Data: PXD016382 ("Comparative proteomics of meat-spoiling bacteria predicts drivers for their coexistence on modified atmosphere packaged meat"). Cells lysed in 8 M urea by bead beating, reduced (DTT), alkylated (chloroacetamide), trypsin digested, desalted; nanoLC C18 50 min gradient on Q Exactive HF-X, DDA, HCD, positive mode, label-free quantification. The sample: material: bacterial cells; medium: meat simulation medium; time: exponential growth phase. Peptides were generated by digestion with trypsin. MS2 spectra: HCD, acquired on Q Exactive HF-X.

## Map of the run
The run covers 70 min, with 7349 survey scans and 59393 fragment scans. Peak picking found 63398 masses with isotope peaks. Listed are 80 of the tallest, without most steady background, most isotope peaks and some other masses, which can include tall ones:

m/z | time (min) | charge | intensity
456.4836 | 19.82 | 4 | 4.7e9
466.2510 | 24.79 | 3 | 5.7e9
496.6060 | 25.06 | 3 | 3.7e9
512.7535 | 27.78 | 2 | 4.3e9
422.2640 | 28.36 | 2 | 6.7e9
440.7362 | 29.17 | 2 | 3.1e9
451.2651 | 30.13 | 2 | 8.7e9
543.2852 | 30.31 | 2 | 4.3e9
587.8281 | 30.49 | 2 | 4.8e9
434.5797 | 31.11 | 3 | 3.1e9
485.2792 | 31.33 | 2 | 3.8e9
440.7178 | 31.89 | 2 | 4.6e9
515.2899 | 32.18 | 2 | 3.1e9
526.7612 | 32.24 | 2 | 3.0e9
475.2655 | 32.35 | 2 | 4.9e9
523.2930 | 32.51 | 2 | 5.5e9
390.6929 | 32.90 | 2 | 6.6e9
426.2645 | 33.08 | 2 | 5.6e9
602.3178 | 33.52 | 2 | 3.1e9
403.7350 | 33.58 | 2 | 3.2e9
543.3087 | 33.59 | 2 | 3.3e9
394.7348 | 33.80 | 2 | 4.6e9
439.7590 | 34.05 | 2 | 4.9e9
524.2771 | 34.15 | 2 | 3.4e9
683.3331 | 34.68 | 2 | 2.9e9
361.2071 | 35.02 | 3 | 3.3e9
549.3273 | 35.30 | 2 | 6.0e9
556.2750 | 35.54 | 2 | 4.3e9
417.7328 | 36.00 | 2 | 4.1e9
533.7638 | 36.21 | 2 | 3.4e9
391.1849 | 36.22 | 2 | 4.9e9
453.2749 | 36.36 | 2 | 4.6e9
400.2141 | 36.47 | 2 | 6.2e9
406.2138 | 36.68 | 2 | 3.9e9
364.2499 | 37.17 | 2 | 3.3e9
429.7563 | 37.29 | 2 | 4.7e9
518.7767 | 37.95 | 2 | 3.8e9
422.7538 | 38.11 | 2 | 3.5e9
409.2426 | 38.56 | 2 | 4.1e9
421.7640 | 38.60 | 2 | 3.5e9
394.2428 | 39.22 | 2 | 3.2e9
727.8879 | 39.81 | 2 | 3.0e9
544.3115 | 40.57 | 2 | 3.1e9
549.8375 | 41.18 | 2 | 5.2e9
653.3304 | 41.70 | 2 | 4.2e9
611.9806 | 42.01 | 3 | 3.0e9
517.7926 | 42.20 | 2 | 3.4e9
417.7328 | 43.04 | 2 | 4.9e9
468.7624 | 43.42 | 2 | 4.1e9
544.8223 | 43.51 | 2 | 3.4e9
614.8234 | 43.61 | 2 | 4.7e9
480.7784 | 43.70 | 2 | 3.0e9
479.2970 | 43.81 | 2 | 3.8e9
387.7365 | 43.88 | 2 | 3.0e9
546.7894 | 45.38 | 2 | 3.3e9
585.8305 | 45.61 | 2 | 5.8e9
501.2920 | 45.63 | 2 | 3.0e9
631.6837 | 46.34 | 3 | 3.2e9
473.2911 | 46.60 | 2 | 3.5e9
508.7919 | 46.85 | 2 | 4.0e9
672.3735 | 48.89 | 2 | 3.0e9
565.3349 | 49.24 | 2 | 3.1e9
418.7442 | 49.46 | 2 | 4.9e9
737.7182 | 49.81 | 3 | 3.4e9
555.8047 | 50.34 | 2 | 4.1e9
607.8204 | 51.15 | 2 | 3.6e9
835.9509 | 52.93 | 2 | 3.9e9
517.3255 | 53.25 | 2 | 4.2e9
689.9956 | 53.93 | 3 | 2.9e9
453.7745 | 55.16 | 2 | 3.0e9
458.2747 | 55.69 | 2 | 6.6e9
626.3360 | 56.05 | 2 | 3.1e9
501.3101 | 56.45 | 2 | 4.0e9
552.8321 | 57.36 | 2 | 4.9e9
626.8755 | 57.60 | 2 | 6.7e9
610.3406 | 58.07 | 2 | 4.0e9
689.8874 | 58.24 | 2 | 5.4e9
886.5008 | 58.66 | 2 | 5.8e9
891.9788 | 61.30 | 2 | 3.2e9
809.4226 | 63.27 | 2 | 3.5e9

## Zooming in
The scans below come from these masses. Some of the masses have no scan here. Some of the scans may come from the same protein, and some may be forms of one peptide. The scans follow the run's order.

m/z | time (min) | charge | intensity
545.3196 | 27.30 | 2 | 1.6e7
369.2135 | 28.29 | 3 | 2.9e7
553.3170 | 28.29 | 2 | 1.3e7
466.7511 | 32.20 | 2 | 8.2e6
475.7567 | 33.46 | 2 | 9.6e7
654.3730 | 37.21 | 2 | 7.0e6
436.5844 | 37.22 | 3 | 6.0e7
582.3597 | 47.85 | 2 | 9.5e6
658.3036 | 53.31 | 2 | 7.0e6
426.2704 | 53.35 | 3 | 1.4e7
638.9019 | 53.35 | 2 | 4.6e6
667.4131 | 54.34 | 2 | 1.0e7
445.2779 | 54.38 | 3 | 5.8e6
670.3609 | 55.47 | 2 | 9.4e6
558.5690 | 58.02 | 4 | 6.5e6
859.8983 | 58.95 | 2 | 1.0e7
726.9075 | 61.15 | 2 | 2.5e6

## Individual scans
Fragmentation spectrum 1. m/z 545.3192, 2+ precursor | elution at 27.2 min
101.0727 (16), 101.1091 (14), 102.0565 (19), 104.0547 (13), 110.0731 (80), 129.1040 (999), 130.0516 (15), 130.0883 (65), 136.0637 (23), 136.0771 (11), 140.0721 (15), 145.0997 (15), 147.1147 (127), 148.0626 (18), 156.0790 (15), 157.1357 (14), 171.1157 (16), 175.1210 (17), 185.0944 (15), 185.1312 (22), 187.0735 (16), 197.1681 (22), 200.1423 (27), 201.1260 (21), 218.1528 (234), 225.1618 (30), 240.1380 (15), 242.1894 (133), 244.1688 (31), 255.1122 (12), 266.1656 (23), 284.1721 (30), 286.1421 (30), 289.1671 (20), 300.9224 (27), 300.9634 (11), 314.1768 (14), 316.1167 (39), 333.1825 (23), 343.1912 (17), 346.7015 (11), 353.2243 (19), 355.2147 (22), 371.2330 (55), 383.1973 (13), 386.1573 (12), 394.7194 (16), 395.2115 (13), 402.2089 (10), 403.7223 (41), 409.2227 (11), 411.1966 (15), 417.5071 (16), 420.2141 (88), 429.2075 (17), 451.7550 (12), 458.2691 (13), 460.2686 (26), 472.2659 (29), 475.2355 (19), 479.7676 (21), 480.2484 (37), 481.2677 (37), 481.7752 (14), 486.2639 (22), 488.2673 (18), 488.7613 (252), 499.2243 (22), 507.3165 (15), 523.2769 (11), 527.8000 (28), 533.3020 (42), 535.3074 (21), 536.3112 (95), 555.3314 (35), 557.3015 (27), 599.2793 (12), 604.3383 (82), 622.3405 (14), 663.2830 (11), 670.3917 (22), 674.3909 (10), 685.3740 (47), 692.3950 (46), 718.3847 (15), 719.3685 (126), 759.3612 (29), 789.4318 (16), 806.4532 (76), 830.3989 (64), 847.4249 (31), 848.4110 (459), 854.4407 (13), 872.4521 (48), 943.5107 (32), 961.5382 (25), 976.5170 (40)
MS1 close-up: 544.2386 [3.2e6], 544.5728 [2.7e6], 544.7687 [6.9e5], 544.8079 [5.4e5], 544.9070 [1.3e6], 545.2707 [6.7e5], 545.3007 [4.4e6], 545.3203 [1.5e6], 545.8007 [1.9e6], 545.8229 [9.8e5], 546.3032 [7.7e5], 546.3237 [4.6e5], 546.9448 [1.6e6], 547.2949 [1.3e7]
Assigned peaks: [(101.1091, "imm. K"), (110.0731, "imm. H"), (129.1040, "y1-H2O"), (130.0883, "y1-NH3"), (147.1147, "y1"), (171.1157, "b2"), (266.1656, "y2-H2O"), (284.1721, "y2"), (346.7015, "y6++"), (355.2147, "y3"), (394.7194, "b8-H2O++"), (395.2115, "b8-NH3++"), (403.7223, "y7++"), (409.2227, "internal HSLA"), (451.7550, "y8-NH3++"), (460.2686, "y8++"), (472.2659, "b9++"), (479.7676, "y9-H2O++"), (535.3074, "b5"), (536.3112, "precursor-H2O++"), (555.3314, "y5"), (604.3383, "b6-H2O"), (622.3405, "b6"), (674.3909, "y6-H2O"), (692.3950, "y6"), (718.3847, "b7-NH3"), (789.4318, "b8-NH3"), (806.4532, "b8"), (943.5107, "b9")]
Call: LGINHSLAHK
How sure: 0.80
Other contenders: LGINHSIAHK (confidence 0.20)
Leucine and isoleucine cannot be told apart here.
From: Aldehyde-alcohol dehydrogenase (adhE, A0A9Q3SXY5)

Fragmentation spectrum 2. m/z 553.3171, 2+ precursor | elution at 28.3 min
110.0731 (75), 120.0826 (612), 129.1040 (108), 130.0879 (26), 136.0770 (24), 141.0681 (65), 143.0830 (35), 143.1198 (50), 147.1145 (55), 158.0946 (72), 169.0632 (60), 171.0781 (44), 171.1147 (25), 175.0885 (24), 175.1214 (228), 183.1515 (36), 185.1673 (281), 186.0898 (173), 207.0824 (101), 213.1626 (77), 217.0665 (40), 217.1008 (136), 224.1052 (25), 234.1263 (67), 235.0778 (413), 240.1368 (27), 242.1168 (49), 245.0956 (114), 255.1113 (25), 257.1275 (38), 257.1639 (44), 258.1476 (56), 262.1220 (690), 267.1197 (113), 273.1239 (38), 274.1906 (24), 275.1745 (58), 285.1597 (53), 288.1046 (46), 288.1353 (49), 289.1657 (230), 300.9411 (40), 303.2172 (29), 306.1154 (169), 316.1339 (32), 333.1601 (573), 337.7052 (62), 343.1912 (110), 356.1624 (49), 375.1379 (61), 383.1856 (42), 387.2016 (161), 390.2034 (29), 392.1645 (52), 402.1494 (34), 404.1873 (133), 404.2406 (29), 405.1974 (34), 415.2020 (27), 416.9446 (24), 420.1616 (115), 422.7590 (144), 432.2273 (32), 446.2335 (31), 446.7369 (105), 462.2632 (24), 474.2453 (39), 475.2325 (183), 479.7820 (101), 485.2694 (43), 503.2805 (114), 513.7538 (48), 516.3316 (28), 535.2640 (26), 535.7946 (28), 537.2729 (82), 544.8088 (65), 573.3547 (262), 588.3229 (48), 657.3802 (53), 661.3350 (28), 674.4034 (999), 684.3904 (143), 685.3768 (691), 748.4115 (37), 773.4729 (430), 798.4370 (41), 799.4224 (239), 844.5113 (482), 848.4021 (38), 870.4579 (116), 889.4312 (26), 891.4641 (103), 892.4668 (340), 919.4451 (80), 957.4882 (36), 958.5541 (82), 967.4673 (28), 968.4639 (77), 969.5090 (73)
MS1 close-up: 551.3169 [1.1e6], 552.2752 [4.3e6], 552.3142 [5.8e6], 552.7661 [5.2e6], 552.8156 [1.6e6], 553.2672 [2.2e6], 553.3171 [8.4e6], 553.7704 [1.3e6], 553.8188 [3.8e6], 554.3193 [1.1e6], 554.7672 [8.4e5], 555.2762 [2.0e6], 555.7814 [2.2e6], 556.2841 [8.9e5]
Assigned peaks: [(120.0826, "imm. F"), (143.1198, "internal AV-CO"), (158.0946, "y1-NH3"), (171.1147, "internal AV"), (175.1214, "y1"), (186.0898, "internal NA"), (234.1263, "a2"), (240.1368, "internal VTG-H2O"), (245.0956, "b2-NH3"), (255.1113, "internal TGN-H2O"), (258.1476, "internal VTG"), (262.1220, "b2"), (273.1239, "internal TGN"), (285.1597, "internal NAV"), (303.2172, "y2"), (316.1339, "b3-NH3"), (333.1601, "b3"), (337.7052, "y6++"), (415.2020, "b4-NH3"), (422.7590, "y8++"), (432.2273, "b4"), (479.7820, "y9++"), (516.3316, "y4"), (544.8088, "precursor-NH3++"), (573.3547, "y5"), (657.3802, "y6-NH3"), (674.4034, "y6"), (773.4729, "y7"), (844.5113, "y8"), (958.5541, "y9")]
Call: FNAVTGNVKR
How sure: 0.99
Other contenders: n/a
From: Aldehyde-alcohol dehydrogenase (adhE, A0A9Q3SXY5)
Apparently also in the isolation window: M(ox)SANPIANGGR (2+, m/z 552.27): b2 235.0778, y3 289.1657, b3 306.1154, b4 420.1616, y5 474.2453, y7 684.3904, y8 798.4370

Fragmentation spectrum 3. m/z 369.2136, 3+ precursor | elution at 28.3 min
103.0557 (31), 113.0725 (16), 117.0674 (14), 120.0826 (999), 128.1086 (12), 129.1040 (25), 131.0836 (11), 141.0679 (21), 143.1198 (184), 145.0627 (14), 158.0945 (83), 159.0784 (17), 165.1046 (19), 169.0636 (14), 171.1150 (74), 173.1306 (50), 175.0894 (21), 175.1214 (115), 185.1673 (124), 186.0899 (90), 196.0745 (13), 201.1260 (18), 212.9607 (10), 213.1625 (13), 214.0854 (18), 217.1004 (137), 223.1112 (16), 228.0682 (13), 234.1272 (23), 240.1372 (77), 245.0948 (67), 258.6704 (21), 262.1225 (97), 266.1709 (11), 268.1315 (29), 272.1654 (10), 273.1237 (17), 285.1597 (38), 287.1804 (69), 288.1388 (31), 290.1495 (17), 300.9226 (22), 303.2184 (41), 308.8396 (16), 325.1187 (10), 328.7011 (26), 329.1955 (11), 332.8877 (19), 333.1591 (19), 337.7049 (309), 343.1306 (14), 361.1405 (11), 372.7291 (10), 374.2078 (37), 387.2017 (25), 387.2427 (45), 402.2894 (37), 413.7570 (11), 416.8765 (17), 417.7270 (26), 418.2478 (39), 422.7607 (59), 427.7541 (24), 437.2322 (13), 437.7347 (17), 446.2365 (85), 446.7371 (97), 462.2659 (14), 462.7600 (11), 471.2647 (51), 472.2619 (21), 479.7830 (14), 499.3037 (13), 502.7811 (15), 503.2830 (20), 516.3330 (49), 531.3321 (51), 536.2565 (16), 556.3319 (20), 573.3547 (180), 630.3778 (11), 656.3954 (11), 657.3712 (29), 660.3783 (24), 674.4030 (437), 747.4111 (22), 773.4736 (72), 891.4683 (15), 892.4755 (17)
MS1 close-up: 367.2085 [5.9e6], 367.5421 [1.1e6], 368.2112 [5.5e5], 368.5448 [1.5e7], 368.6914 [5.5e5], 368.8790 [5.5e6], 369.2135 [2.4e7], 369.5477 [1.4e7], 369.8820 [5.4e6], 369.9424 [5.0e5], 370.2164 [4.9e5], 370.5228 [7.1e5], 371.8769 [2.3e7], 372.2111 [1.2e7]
The same neutral mass as scan 2, in a different charge state and at about the same time. Recurring here: scan 2's y2, y4, y5, y6, y6++, y7, y8++ and y9++.
Assigned peaks: [(120.0826, "imm. F"), (131.0836, "internal TG-CO"), (141.0679, "internal TG-H2O"), (143.1198, "internal AV-CO"), (158.0945, "y1-NH3"), (159.0784, "internal TG"), (171.1150, "internal AV"), (173.1306, "internal VT-CO"), (175.1214, "y1"), (186.0899, "internal NA"), (201.1260, "internal VT"), (234.1272, "a2"), (245.0948, "b2-NH3"), (258.6704, "y4++"), (262.1225, "b2"), (272.1654, "internal AVT"), (273.1237, "internal TGN"), (285.1597, "internal NAV"), (287.1804, "y5++"), (303.2184, "y2"), (328.7011, "y6-H2O++"), (329.1955, "y6-NH3++"), (333.1591, "b3"), (337.7049, "y6++"), (387.2427, "y7++"), (402.2894, "y3"), (413.7570, "y8-H2O++"), (422.7607, "y8++"), (471.2647, "y9-NH3++"), (479.7830, "y9++"), (499.3037, "y4-NH3"), (516.3330, "y4"), (556.3319, "y5-NH3"), (573.3547, "y5"), (656.3954, "y6-H2O"), (657.3712, "y6-NH3"), (674.4030, "y6"), (773.4736, "y7")]
Call: FNAVTGNVKR
How sure: 0.99
Other contenders: n/a
From: Aldehyde-alcohol dehydrogenase (adhE, A0A9Q3SXY5)

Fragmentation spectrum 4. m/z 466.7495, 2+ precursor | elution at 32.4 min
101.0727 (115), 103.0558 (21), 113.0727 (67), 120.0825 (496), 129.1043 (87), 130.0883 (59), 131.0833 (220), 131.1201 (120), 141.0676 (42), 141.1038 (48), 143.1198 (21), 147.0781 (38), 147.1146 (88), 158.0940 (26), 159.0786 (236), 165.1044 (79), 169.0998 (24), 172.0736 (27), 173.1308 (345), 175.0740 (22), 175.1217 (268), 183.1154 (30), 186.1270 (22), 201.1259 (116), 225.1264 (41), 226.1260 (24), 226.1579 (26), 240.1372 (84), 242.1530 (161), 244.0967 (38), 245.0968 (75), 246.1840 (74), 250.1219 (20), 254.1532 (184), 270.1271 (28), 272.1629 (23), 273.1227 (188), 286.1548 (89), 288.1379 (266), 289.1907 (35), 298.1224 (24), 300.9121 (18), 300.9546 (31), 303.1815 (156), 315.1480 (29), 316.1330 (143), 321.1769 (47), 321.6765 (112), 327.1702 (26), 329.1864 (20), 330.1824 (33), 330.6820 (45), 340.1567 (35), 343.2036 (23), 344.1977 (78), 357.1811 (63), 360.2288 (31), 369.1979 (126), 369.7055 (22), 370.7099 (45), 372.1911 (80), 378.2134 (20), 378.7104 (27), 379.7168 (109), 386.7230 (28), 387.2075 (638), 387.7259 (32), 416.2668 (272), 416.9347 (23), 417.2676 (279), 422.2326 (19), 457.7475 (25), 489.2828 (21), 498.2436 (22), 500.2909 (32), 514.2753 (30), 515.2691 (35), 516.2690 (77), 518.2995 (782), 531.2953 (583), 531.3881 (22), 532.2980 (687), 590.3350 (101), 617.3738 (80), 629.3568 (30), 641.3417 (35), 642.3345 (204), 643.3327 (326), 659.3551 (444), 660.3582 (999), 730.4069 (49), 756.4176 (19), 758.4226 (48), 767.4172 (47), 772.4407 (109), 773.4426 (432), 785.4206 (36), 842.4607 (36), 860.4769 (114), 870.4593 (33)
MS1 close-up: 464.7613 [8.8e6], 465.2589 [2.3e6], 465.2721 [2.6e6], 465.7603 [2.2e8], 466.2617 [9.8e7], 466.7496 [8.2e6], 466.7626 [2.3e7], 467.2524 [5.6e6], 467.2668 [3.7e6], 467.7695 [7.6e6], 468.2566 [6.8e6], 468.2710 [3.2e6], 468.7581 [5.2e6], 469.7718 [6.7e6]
Assigned peaks: [(120.0825, "imm. F"), (129.1043, "y1-H2O"), (130.0883, "y1-NH3"), (147.1146, "y1"), (245.0968, "b2"), (246.1840, "y2"), (288.1379, "a3"), (298.1224, "b3-H2O"), (316.1330, "b3"), (343.2036, "y3-NH3"), (360.2288, "y3"), (457.7475, "precursor-H2O++"), (498.2436, "b5-H2O"), (500.2909, "y5-H2O"), (518.2995, "y5"), (617.3738, "y6"), (767.4172, "y8-H2O"), (785.4206, "y8")]
Call: FN(-nh3)AVTGNVK
How sure: 0.75
Other contenders: n/a
From: Aldehyde-alcohol dehydrogenase (adhE, A0A9Q3SXY5), if the peptide is right

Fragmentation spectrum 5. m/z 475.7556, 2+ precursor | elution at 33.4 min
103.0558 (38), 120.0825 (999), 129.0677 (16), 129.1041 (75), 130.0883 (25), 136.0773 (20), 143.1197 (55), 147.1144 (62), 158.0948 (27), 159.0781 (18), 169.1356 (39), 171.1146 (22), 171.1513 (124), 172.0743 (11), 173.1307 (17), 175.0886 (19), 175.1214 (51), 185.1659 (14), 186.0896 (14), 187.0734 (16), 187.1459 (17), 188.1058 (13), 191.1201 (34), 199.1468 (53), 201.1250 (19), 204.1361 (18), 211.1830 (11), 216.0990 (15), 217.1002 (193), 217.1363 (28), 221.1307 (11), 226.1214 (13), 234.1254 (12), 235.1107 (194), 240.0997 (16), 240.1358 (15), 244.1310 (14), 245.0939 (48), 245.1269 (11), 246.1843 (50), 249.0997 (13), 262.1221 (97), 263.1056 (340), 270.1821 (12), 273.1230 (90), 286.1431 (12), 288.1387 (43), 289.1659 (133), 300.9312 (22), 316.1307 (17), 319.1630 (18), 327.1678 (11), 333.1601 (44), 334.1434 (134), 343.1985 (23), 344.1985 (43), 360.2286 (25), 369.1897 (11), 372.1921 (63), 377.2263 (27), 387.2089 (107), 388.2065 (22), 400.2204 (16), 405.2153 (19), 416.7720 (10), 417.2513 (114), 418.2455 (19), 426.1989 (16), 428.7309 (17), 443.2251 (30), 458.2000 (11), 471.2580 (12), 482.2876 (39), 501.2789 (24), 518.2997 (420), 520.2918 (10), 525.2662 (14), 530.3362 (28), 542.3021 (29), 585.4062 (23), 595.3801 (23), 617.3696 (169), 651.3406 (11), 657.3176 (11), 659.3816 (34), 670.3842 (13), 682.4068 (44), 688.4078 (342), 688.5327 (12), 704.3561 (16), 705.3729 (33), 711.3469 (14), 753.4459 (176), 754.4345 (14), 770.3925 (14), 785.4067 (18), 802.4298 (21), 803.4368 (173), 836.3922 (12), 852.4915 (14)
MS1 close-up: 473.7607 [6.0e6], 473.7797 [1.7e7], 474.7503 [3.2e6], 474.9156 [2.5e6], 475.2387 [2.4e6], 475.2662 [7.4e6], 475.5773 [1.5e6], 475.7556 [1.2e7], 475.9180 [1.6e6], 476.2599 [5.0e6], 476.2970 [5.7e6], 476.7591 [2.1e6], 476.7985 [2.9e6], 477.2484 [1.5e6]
Assigned peaks: [(120.0825, "imm. F"), (129.1041, "y1-H2O"), (130.0883, "y1-NH3"), (143.1197, "internal AV-CO"), (147.1144, "y1"), (159.0781, "internal TG"), (171.1146, "internal AV"), (172.0743, "internal GN"), (173.1307, "internal VT-CO"), (187.0734, "internal N(deam)A"), (201.1250, "internal VT"), (235.1107, "a2"), (245.0939, "b2-H2O"), (246.1843, "y2"), (263.1056, "b2"), (273.1230, "internal TGN"), (286.1431, "internal N(deam)AV"), (316.1307, "b3-H2O"), (334.1434, "b3"), (343.1985, "y3-NH3"), (360.2286, "y3"), (372.1921, "internal VTGN"), (400.2204, "y4-NH3"), (417.2513, "y4"), (518.2997, "y5"), (617.3696, "y6"), (688.4078, "y7"), (803.4368, "y8")]
Call: FN(deam)AVTGNVK
How sure: 0.99
Other contenders: n/a
From: Aldehyde-alcohol dehydrogenase (adhE, A0A9Q3SXY5)

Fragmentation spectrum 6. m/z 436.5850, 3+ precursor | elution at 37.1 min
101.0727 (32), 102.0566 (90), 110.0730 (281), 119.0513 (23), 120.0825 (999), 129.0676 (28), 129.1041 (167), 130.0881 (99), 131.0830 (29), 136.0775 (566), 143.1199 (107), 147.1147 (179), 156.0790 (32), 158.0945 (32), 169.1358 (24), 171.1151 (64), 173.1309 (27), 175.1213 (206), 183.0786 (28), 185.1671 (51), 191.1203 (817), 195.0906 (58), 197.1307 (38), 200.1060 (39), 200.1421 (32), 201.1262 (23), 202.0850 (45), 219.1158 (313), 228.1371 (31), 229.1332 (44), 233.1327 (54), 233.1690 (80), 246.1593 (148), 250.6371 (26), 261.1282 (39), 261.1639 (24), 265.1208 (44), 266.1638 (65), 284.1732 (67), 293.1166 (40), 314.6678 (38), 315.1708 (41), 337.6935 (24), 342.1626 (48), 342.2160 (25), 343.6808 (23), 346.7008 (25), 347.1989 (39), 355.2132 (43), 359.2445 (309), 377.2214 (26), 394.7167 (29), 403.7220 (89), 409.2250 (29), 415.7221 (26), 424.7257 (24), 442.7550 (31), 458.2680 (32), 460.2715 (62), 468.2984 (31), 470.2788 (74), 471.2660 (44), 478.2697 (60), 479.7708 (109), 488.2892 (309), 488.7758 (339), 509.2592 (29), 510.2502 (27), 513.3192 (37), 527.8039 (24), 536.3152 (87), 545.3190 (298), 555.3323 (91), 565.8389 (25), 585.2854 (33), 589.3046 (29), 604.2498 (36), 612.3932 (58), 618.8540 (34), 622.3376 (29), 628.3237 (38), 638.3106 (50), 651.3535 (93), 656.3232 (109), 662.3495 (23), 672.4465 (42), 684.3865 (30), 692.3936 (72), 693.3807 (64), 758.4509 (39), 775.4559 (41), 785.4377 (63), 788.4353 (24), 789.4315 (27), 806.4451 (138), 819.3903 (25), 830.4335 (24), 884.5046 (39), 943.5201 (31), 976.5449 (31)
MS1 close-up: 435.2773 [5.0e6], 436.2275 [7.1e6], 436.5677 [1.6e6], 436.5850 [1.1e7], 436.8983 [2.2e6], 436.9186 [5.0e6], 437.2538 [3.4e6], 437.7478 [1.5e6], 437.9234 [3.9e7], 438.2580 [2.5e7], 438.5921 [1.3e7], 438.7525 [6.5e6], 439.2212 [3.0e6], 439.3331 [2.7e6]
Assigned peaks: [(110.0730, "imm. H"), (120.0825, "imm. F"), (129.1041, "y1-H2O"), (130.0881, "y1-NH3"), (143.1199, "internal LG-CO"), (147.1147, "y1"), (171.1151, "internal LG"), (173.1309, "internal SL-CO"), (191.1203, "a2"), (200.1421, "internal IN-CO"), (201.1262, "internal SL"), (219.1158, "b2"), (228.1371, "internal IN"), (233.1690, "internal FL-CO"), (261.1639, "internal FL"), (266.1638, "y2-H2O"), (284.1732, "y2"), (337.6935, "y6-H2O++"), (346.7008, "y6++"), (355.2132, "y3"), (394.7167, "y7-H2O++"), (403.7220, "y7++"), (409.2250, "internal HSLA"), (468.2984, "y4"), (479.7708, "y9-H2O++"), (488.7758, "y9++"), (536.3152, "y10-H2O++"), (545.3190, "y10++"), (555.3323, "y5"), (618.8540, "y11++"), (692.3936, "y6"), (806.4451, "y7"), (976.5449, "y9")]
Call: AFLGINHSLAHK
How sure: 0.80
Other contenders: AFLGINHSIAHK (confidence 0.20)
Leucine and isoleucine cannot be told apart here.
From: Aldehyde-alcohol dehydrogenase (adhE, A0A9Q3SXY5)

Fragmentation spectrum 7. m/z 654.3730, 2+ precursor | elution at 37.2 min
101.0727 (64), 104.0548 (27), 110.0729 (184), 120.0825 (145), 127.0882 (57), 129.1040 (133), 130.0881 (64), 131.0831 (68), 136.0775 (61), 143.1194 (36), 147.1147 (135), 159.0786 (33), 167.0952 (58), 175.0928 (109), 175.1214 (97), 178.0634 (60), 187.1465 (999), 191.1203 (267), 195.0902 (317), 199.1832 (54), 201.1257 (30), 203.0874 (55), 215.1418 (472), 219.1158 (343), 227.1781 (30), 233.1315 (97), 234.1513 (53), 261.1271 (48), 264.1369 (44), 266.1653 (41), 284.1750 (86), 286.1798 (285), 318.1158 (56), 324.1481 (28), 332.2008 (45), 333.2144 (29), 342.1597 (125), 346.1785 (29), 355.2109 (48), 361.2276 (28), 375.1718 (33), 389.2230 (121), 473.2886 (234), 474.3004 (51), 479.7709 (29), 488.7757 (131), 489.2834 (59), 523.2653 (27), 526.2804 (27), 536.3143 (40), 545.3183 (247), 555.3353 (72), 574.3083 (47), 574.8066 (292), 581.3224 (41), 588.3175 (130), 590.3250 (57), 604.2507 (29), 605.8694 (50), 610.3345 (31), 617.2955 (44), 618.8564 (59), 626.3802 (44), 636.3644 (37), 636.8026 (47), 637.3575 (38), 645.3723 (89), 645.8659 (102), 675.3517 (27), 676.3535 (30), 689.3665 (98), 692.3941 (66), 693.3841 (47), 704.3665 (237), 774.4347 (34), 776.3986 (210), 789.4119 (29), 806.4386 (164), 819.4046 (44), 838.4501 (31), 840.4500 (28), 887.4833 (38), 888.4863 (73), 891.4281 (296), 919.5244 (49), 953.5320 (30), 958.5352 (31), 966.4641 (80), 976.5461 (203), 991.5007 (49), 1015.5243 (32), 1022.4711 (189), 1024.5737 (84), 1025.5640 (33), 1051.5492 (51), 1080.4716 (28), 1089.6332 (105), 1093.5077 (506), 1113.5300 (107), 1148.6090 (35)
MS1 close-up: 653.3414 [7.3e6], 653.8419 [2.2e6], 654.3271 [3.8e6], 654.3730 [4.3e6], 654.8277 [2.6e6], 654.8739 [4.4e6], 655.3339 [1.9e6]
Assigned peaks: [(110.0729, "imm. H"), (120.0825, "imm. F"), (129.1040, "y1-H2O"), (130.0881, "y1-NH3"), (147.1147, "y1"), (191.1203, "a2"), (219.1158, "b2"), (266.1653, "y2-H2O"), (284.1750, "y2"), (332.2008, "b3"), (355.2109, "y3"), (361.2276, "a4"), (389.2230, "b4"), (479.7709, "y9-H2O++"), (488.7757, "y9++"), (536.3143, "y10-H2O++"), (545.3183, "y10++"), (555.3353, "y5"), (581.3224, "b11++"), (610.3345, "y11-NH3++"), (618.8564, "y11++"), (645.3723, "precursor-H2O++"), (645.8659, "precursor-NH3++"), (692.3941, "y6"), (789.4119, "y7-NH3"), (806.4386, "y7"), (840.4500, "b8"), (919.5244, "y8"), (953.5320, "b9"), (958.5352, "y9-H2O"), (976.5461, "y9"), (1024.5737, "b10"), (1089.6332, "y10")]
Call: AFLGINHSLAHK
How sure: 0.80
Other contenders: AFLGINHSIAHK (confidence 0.20)
Leucine and isoleucine cannot be told apart here.
From: Aldehyde-alcohol dehydrogenase (adhE, A0A9Q3SXY5)

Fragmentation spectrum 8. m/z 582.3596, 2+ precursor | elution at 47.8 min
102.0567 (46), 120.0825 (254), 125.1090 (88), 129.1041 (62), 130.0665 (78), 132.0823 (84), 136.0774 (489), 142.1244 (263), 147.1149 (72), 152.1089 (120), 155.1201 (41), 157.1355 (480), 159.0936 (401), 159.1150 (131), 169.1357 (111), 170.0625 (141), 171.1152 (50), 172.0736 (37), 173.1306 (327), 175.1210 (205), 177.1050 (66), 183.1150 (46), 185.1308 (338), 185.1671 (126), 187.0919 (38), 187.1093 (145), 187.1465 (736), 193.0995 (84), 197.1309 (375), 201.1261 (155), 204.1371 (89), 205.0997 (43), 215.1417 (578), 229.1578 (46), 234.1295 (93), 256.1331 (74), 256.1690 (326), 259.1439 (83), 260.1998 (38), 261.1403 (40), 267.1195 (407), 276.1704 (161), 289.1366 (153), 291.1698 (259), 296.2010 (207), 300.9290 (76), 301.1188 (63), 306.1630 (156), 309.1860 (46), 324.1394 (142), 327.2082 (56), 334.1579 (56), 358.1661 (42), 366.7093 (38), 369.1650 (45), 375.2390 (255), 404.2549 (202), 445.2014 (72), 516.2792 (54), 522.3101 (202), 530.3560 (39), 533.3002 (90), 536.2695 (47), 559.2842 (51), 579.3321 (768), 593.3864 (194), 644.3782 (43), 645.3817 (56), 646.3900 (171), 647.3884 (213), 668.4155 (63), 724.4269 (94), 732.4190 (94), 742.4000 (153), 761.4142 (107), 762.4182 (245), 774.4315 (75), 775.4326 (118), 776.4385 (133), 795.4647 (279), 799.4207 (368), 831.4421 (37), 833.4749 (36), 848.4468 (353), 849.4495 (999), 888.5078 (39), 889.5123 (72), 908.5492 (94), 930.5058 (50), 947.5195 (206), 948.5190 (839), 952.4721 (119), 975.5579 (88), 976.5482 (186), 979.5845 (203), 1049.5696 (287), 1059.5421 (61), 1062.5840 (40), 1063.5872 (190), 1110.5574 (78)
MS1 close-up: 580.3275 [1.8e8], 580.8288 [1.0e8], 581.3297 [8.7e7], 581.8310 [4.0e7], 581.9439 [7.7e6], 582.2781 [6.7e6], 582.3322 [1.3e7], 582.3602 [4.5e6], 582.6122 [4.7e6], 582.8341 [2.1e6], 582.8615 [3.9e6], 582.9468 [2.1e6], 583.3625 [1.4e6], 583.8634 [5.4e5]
Assigned peaks: [(129.1041, "y1-H2O"), (147.1149, "y1"), (157.1355, "a2"), (185.1308, "b2"), (256.1690, "b3"), (260.1998, "y2"), (593.3864, "y5"), (724.4269, "y6"), (795.4647, "y7"), (908.5492, "y8"), (979.5845, "y9")]
Call: AIAIAMPHVIK
How sure: 0.65
Other contenders: n/a
From: Aldehyde-alcohol dehydrogenase (adhE, A0A9Q3SXY5), if the peptide is right

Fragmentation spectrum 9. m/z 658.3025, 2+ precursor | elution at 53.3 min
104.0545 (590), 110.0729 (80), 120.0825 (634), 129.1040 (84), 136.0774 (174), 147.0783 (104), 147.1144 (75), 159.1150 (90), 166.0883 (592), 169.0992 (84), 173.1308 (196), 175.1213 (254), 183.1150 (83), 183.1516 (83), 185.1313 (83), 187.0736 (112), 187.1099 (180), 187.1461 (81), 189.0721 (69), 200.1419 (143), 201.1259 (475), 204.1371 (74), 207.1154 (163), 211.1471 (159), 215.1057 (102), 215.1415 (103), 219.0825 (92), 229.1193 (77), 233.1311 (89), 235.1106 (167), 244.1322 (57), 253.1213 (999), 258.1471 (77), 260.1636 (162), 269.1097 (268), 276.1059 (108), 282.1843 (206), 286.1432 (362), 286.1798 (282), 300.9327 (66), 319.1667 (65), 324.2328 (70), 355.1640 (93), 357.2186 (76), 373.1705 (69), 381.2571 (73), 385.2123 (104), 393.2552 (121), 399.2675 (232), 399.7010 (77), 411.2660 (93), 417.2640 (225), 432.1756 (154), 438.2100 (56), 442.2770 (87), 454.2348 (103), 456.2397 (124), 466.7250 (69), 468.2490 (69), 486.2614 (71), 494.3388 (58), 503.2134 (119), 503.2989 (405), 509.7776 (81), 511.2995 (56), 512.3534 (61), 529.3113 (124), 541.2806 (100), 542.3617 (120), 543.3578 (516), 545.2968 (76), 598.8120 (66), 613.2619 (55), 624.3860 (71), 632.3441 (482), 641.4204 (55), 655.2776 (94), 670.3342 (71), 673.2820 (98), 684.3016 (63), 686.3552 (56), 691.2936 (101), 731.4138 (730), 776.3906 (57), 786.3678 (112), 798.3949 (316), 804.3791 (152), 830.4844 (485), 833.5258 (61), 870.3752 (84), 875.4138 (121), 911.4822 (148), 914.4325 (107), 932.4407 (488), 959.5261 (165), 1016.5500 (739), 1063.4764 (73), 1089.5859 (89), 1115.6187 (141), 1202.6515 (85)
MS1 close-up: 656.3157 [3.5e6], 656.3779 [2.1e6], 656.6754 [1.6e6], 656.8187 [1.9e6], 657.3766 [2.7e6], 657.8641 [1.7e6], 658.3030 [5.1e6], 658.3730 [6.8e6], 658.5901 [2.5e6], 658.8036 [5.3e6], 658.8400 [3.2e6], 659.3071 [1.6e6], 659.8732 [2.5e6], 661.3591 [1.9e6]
Assigned peaks: [(104.0545, "imm. M"), (110.0729, "imm. H"), (120.0825, "imm. F"), (136.0774, "imm. Y"), (166.0883, "y1"), (235.1106, "y2-H2O"), (253.1213, "y2"), (269.1097, "b2"), (276.1059, "internal GMS"), (286.1798, "internal TLA"), (432.1756, "b3"), (438.2100, "b8++"), (466.7250, "b9++"), (503.2134, "b4"), (673.2820, "b6-H2O"), (691.2936, "b6"), (776.3906, "a7"), (786.3678, "b7-H2O"), (804.3791, "b7"), (875.4138, "b8"), (914.4325, "b9-H2O"), (932.4407, "b9"), (1063.4764, "b10")]
Call: MHYASTLAGMSF
How sure: 0.99
Other contenders: n/a
From: Aldehyde-alcohol dehydrogenase (adhE, A0A9Q3SXY5)

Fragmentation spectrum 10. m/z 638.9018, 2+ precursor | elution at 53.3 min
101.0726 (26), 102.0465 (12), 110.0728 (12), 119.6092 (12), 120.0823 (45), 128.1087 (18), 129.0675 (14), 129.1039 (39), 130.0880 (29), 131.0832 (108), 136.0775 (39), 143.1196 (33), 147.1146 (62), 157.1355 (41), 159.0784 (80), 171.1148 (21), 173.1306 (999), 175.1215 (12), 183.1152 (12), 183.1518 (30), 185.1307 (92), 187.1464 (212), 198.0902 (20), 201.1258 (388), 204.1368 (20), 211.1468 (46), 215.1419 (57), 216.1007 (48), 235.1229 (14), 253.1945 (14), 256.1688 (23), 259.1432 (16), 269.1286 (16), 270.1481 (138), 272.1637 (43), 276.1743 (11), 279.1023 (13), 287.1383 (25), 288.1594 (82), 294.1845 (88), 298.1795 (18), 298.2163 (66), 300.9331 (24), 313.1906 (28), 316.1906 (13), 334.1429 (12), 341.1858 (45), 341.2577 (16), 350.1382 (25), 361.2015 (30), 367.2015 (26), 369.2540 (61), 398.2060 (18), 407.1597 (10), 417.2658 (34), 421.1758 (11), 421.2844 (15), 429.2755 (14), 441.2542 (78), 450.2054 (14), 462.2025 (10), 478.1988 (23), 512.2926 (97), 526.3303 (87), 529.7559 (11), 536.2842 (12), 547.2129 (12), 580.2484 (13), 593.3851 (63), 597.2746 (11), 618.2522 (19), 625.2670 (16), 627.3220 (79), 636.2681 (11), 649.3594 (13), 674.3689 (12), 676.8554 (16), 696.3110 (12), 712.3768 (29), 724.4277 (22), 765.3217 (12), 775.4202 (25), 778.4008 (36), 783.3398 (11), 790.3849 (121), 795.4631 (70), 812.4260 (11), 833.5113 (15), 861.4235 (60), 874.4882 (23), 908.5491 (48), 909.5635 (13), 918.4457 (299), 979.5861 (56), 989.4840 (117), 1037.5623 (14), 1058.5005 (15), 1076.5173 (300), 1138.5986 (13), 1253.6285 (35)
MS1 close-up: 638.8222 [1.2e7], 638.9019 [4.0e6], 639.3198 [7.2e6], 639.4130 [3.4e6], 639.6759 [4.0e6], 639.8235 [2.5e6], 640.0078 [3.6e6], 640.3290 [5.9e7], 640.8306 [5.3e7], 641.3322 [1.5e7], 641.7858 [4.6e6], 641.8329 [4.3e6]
Assigned peaks: [(110.0728, "imm. H"), (129.1039, "y1-H2O"), (130.0880, "y1-NH3"), (147.1146, "y1"), (157.1355, "a2"), (185.1307, "b2"), (298.2163, "b3"), (341.2577, "y3-H2O"), (369.2540, "b4"), (593.3851, "y5"), (724.4277, "y6"), (795.4631, "y7"), (908.5491, "y8"), (979.5861, "y9")]
Call: LAIAIAMPHVIK
How sure: 0.90
Other contenders: n/a
From: Aldehyde-alcohol dehydrogenase (adhE, A0A9Q3SXY5)

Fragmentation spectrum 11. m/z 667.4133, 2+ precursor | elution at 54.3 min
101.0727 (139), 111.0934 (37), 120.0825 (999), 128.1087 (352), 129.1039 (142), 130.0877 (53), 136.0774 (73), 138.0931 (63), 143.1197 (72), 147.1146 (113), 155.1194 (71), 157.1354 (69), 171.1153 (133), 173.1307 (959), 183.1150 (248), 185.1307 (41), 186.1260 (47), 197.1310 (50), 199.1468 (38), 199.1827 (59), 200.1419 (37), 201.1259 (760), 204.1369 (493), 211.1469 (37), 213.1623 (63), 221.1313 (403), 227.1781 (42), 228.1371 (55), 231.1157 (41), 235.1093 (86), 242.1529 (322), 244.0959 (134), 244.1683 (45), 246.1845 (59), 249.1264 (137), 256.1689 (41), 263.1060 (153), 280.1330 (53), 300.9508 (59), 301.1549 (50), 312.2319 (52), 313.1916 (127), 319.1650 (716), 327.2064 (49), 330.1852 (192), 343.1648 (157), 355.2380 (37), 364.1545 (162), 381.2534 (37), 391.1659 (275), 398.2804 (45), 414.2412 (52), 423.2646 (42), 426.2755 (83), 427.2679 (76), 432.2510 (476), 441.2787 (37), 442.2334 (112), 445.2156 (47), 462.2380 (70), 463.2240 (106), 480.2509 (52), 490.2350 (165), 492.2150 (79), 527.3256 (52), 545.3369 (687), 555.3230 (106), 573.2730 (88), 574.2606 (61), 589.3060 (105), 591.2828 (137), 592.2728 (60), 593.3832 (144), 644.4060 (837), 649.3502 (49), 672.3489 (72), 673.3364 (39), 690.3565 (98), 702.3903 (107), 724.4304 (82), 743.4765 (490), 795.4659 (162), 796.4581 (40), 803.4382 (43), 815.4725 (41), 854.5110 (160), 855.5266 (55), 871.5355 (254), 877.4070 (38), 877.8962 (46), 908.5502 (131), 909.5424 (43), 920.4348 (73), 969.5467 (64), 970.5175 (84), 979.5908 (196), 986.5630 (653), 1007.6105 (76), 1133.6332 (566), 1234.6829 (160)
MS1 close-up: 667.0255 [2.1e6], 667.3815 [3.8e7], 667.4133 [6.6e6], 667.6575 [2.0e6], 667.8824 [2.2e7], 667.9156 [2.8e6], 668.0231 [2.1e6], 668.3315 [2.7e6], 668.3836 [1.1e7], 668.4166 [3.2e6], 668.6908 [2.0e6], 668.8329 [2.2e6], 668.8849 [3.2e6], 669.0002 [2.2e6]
Compared with scan 10, the neutral mass is about 57.02 Da heavier. Shared peaks include that scan's y1, y5, y6, y7, y8 and y9. Shifted by that mass: that scan's b2 to 242.1529 (b3 here), b3 to 355.2380 (b4 here), b4 to 426.2755 (b5 here).
Assigned peaks: [(129.1039, "y1-H2O"), (130.0877, "y1-NH3"), (143.1197, "a2"), (147.1146, "y1"), (171.1153, "b2"), (242.1529, "b3"), (355.2380, "b4"), (398.2804, "a5"), (426.2755, "b5"), (593.3832, "y5"), (724.4304, "y6"), (795.4659, "y7"), (908.5502, "y8"), (979.5908, "y9")]
Call: GLAIAIAMPHVIK
How sure: 0.80
Other contenders: n/a
From: Aldehyde-alcohol dehydrogenase (adhE, A0A9Q3SXY5), if the peptide is right

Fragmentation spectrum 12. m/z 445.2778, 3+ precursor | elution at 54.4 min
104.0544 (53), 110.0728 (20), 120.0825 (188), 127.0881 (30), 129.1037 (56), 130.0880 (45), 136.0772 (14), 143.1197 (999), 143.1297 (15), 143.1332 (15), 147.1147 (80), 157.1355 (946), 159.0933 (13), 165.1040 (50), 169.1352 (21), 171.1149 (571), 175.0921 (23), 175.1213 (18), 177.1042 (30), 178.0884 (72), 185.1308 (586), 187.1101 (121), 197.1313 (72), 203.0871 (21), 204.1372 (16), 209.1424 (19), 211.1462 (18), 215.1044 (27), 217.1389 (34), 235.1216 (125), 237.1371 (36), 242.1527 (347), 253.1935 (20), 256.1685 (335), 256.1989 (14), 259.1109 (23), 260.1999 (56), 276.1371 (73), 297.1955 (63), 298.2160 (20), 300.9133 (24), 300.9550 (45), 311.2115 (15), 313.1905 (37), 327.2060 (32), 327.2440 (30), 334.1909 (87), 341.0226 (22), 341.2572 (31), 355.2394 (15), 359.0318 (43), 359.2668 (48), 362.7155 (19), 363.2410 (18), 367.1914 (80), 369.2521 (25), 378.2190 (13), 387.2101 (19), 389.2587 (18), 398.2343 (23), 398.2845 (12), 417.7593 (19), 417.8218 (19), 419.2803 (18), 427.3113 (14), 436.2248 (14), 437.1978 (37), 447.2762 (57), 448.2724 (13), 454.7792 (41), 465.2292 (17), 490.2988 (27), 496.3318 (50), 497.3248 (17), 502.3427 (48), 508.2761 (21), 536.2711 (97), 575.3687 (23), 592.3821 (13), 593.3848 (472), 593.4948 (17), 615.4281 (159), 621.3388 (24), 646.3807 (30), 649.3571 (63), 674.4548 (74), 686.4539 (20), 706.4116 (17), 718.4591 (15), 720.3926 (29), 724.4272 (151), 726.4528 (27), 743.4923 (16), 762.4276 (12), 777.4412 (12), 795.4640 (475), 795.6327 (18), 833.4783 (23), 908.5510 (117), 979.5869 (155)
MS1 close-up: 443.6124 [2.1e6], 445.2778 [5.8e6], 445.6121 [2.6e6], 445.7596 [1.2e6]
Against scan 10, the neutral mass is about 57.02 Da heavier. Shared peaks include that scan's y1, y5, y6, y7, y8 and y9. Moved by the same mass: that scan's b2 to 242.1527 (b3 here), b3 to 355.2394 (b4 here).
Assigned peaks: [(104.0544, "imm. M"), (110.0728, "imm. H"), (129.1037, "y1-H2O"), (130.0880, "y1-NH3"), (143.1197, "a2"), (147.1147, "y1"), (157.1355, "internal LA-CO"), (171.1149, "b2"), (175.0921, "internal AM-CO"), (185.1308, "internal LA"), (203.0871, "internal AM"), (209.1424, "internal HV-CO"), (235.1216, "internal PH"), (237.1371, "internal HV"), (242.1527, "b3"), (256.1685, "internal AIA"), (260.1999, "y2"), (297.1955, "y5++"), (298.2160, "internal LAI"), (327.2440, "a4"), (334.1909, "internal PHV"), (341.2572, "y3-H2O"), (355.2394, "b4"), (359.2668, "y3"), (362.7155, "y6++"), (369.2521, "internal LAIA"), (387.2101, "internal AIAM"), (398.2343, "y7++"), (447.2762, "internal PHVI"), (454.7792, "y8++"), (490.2988, "y9++"), (496.3318, "y4"), (593.3848, "y5"), (724.4272, "y6"), (795.4640, "y7"), (908.5510, "y8"), (979.5869, "y9")]
Call: GLAIAIAMPHVIK
How sure: 0.99
Other contenders: n/a
From: Aldehyde-alcohol dehydrogenase (adhE, A0A9Q3SXY5)

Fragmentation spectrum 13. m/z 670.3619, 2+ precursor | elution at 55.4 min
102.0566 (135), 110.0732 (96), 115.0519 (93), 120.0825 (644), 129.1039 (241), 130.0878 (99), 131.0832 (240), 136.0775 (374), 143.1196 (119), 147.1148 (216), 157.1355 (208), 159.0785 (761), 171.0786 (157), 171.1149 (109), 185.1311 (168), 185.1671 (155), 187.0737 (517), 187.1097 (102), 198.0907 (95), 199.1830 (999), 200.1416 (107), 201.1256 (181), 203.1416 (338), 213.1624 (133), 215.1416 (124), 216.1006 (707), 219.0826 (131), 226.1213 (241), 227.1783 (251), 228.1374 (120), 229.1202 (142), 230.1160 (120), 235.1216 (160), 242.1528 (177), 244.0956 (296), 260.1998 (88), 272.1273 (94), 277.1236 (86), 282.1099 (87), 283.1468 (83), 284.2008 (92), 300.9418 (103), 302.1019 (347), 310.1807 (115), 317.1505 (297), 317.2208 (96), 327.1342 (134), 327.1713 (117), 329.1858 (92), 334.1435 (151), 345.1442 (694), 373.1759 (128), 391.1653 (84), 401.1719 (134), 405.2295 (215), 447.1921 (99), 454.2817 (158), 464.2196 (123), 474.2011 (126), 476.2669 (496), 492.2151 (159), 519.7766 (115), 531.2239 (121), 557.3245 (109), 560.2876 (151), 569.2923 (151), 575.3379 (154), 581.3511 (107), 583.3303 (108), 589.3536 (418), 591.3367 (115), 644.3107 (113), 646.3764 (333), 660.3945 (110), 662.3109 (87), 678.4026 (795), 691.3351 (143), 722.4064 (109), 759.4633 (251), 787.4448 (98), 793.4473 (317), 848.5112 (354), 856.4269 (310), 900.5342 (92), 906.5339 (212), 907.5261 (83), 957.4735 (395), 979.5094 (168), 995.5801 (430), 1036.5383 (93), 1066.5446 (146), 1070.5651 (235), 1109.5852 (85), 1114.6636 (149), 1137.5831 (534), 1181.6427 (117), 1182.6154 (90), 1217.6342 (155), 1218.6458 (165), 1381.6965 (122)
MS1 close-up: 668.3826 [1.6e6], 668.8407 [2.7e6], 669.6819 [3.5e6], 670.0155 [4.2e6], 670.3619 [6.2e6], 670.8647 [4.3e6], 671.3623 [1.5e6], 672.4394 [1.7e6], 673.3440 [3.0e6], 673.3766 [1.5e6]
Assigned peaks: [(102.0566, "imm. E"), (110.0732, "imm. H"), (120.0825, "imm. F"), (131.0832, "a2"), (159.0785, "b2"), (185.1311, "y2-H2O"), (198.0907, "b3-H2O"), (203.1416, "y2"), (216.1006, "b3"), (242.1528, "internal GLA"), (244.0956, "internal GGE"), (317.1505, "a4"), (327.1342, "b4-H2O"), (334.1435, "internal GEF"), (345.1442, "b4"), (391.1653, "internal GGEF"), (405.2295, "internal GLPH"), (464.2196, "a5"), (474.2011, "b5-H2O"), (476.2669, "internal PHGLA"), (492.2151, "b5"), (531.2239, "b6-H2O"), (560.2876, "b12-H2O++"), (569.2923, "b12++"), (581.3511, "y6"), (589.3536, "internal PHGLAI"), (644.3107, "b7-H2O"), (678.4026, "y7"), (848.5112, "y9"), (995.5801, "y10"), (1066.5446, "b11"), (1109.5852, "a12"), (1137.5831, "b12"), (1181.6427, "y12")]
Call: TGGEFGLPHGLAIA
How sure: 0.99
Other contenders: n/a
From: Aldehyde-alcohol dehydrogenase (adhE, A0A9Q3SXY5)

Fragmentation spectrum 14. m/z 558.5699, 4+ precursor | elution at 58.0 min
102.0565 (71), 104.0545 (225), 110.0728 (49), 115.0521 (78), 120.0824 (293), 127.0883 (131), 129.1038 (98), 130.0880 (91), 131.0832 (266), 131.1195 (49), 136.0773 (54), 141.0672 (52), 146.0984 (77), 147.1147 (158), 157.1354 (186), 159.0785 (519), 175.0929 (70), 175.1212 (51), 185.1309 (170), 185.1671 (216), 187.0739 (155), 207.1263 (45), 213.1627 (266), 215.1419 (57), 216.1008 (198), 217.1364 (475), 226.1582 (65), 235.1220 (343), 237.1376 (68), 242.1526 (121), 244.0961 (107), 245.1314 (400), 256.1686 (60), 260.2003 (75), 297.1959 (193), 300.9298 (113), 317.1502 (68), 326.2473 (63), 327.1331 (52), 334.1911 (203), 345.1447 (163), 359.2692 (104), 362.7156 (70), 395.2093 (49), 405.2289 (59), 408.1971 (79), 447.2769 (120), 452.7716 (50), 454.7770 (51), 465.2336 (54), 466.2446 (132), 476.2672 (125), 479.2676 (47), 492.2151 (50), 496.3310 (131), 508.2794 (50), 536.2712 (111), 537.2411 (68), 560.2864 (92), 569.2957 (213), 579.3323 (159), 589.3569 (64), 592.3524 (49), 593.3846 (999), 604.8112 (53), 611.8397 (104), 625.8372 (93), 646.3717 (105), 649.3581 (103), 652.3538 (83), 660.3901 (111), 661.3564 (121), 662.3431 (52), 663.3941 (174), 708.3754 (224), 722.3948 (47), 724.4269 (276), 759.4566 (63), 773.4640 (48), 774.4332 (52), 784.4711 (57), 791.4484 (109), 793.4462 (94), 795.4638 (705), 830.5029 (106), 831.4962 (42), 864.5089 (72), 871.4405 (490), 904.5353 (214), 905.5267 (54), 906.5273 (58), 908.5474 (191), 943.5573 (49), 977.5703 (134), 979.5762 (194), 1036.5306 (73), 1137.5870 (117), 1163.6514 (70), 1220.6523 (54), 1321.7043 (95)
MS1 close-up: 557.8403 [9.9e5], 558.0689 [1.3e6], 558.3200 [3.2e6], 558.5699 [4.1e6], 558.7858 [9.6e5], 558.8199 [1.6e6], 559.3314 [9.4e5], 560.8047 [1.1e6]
Assigned peaks: [(102.0565, "imm. E"), (104.0545, "imm. M"), (110.0728, "imm. H"), (115.0521, "internal GG"), (120.0824, "imm. F"), (129.1038, "y1-H2O"), (130.0880, "y1-NH3"), (131.0832, "a2"), (141.0672, "b2-H2O"), (147.1147, "y1"), (157.1354, "internal LA-CO"), (159.0785, "b2"), (185.1309, "internal LA"), (185.1671, "internal VI-CO"), (187.0739, "internal GE"), (207.1263, "internal PH-CO"), (213.1627, "internal VI"), (216.1008, "b3"), (235.1220, "internal PH"), (237.1376, "internal HV"), (242.1526, "internal GLA"), (244.0961, "internal GGE"), (256.1686, "internal AIA"), (260.2003, "y2"), (297.1959, "y5++"), (317.1502, "a4"), (327.1331, "b4-H2O"), (334.1911, "internal PHV"), (345.1447, "b4"), (359.2692, "y3"), (362.7156, "y6++"), (405.2289, "internal GLPH"), (447.2769, "internal PHVI"), (454.7770, "y8++"), (465.2336, "internal MPHV"), (476.2672, "internal PHGLA"), (492.2151, "b5"), (496.3310, "y4"), (560.2864, "b12-H2O++"), (569.2957, "b12++"), (589.3569, "internal PHGLAI"), (593.3846, "y5"), (625.8372, "b13++"), (652.3538, "b14-H2O++"), (661.3564, "b14++"), (724.4269, "y6"), (784.4711, "y15++"), (795.4638, "y7"), (908.5474, "y8"), (1137.5870, "b12"), (1321.7043, "b14")]
Call: TGGEFGLPHGLAIAIAMPHVIK isolated at M+2
How sure: 0.99
Other contenders: n/a
From: Aldehyde-alcohol dehydrogenase (adhE, A0A9Q3SXY5)

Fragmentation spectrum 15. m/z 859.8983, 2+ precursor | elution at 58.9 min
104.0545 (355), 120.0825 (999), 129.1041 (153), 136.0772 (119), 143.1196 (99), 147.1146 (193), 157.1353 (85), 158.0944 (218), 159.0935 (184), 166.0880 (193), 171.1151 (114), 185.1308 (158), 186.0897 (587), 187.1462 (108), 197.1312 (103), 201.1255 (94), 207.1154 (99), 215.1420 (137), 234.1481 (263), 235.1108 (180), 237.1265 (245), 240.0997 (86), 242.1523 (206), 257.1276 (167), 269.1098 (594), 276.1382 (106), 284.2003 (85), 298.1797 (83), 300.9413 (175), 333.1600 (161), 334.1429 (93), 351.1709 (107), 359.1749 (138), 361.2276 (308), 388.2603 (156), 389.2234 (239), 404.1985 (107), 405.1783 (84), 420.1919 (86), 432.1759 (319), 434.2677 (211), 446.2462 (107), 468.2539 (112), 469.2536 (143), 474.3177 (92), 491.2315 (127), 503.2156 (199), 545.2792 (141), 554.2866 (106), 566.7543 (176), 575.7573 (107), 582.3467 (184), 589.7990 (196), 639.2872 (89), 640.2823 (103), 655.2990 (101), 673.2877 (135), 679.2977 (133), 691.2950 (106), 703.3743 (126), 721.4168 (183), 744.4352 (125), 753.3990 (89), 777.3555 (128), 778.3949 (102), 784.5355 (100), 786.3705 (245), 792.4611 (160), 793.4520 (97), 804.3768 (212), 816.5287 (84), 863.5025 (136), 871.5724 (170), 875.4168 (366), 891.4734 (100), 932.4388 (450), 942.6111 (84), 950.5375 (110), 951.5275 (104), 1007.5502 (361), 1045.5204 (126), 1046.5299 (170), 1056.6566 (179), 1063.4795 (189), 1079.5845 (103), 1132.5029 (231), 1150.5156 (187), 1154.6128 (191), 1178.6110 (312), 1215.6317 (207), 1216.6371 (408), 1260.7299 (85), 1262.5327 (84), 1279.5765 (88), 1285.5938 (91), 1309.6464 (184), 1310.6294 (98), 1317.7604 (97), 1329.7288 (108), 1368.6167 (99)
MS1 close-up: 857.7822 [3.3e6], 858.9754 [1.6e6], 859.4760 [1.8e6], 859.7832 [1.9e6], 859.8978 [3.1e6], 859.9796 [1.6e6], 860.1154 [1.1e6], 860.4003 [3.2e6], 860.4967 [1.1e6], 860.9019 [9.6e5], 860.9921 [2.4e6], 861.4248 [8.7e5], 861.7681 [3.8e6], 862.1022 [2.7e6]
Against scan 9, the neutral mass is about 403.19 Da heavier. Recurring here: scan 9's b3, b4, b6, b7, b8, b9, b10 and y1.
Assigned peaks: [(104.0545, "imm. M"), (120.0825, "imm. F"), (136.0772, "imm. Y"), (166.0880, "y1"), (237.1265, "y2"), (242.1523, "internal LAG"), (257.1276, "internal ANA"), (269.1098, "b2"), (333.1600, "y3-H2O"), (334.1429, "y3-NH3"), (351.1709, "y3"), (404.1985, "y4-H2O"), (405.1783, "y4-NH3"), (420.1919, "internal SFAN"), (432.1759, "b3"), (503.2156, "b4"), (566.7543, "b11-H2O++"), (575.7573, "b11++"), (639.2872, "y6-NH3"), (640.2823, "b12-H2O++"), (673.2877, "b6-H2O"), (691.2950, "b6"), (777.3555, "b15++"), (786.3705, "b7-H2O"), (804.3768, "b7"), (875.4168, "b8"), (932.4388, "b9"), (1063.4795, "b10"), (1132.5029, "b11-H2O"), (1150.5156, "b11"), (1279.5765, "b12-H2O"), (1368.6167, "b13")]
Call: MHYASTLAGMSFANAF
How sure: 0.99
Other contenders: n/a
From: Aldehyde-alcohol dehydrogenase (adhE, A0A9Q3SXY5)

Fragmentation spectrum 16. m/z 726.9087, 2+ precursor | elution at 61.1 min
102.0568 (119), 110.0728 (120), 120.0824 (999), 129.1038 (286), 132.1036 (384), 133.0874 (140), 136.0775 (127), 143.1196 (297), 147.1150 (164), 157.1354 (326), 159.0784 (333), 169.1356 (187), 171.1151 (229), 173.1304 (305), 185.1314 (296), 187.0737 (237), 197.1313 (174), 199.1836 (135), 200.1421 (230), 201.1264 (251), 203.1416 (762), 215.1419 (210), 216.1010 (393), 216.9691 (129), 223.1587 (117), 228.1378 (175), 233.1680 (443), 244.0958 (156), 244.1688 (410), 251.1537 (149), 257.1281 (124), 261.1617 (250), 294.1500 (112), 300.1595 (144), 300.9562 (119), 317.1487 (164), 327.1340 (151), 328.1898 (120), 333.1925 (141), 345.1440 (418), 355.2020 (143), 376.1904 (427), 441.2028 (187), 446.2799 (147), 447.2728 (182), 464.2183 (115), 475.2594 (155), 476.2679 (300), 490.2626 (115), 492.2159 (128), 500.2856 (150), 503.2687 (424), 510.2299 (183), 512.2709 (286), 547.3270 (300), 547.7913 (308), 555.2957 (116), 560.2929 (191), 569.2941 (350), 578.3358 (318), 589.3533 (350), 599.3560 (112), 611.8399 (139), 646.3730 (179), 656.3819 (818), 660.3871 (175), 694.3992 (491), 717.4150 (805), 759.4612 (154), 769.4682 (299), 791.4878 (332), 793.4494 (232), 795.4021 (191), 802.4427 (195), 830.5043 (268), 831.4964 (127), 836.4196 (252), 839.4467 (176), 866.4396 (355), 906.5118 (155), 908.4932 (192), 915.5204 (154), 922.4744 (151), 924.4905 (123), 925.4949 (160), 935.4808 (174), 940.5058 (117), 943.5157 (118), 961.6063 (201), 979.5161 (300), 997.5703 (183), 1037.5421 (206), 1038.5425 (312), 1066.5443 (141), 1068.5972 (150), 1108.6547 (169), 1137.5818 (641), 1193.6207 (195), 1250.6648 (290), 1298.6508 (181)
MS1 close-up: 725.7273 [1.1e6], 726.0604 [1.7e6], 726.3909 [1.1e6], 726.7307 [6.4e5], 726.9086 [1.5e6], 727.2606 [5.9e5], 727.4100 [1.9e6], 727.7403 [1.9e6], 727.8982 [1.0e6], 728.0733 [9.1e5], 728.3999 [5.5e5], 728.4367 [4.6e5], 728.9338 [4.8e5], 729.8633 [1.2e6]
Compared with scan 13, this peptide measures about 113.09 Da heavier. Shared peaks include scan 13's b2, b3, b4, b5, b11, b12 and b12++. Shifted by that mass: scan 13's y7 to 791.4878 (y8 here), y10 to 1108.6547 (y11 here).
Assigned peaks: [(102.0568, "imm. E"), (110.0728, "imm. H"), (120.0824, "imm. F"), (132.1036, "y1"), (159.0784, "b2"), (185.1314, "y2-H2O"), (203.1416, "y2"), (216.1010, "b3"), (244.0958, "internal GGE"), (317.1487, "a4"), (327.1340, "b4-H2O"), (345.1440, "b4"), (464.2183, "a5"), (476.2679, "internal PHGLA"), (492.2159, "b5"), (560.2929, "b12-H2O++"), (569.2941, "b12++"), (589.3533, "internal PHGLAI"), (791.4878, "y8"), (1038.5425, "a11"), (1066.5443, "b11"), (1108.6547, "y11"), (1137.5818, "b12"), (1250.6648, "b13")]
Call: TGGEFGLPHGLAIAI
How sure: 0.99
Other contenders: n/a
From: Aldehyde-alcohol dehydrogenase (adhE, A0A9Q3SXY5)

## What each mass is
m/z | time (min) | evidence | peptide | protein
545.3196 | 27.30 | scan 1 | LGINHSLAHK (I or L uncertain) | adhE
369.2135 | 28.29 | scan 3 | FNAVTGNVKR | adhE
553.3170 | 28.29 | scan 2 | FNAVTGNVKR | adhE
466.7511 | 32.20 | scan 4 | FN(-nh3)AVTGNVK (uncertain) | adhE, if the peptide is right
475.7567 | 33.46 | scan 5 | FN(deam)AVTGNVK | adhE
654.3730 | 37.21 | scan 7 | AFLGINHSLAHK (I or L uncertain) | adhE
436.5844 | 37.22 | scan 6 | AFLGINHSLAHK (I or L uncertain) | adhE
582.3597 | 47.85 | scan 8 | AIAIAMPHVIK (uncertain) | adhE, if the peptide is right
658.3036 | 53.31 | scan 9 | MHYASTLAGMSF | adhE
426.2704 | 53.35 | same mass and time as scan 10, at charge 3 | LAIAIAMPHVIK | adhE
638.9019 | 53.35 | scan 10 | LAIAIAMPHVIK | adhE
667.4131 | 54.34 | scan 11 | GLAIAIAMPHVIK (uncertain) | adhE, if the peptide is right
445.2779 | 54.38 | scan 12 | GLAIAIAMPHVIK | adhE
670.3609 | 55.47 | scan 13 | TGGEFGLPHGLAIA | adhE
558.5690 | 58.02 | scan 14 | TGGEFGLPHGLAIAIAMPHVIK isolated at M+2 | adhE
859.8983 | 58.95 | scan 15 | MHYASTLAGMSFANAF | adhE
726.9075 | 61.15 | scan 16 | TGGEFGLPHGLAIAI | adhE

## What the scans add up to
- Scans 1, 2, 3, 5, 6, 7, 9, 10, 12, 13, 14, 15 and 16: 11 peptides of Aldehyde-alcohol dehydrogenase (adhE, A0A9Q3SXY5). These scans cover residues 743-800 of its 900 residues. Scans 4, 8 and 11 may belong here too.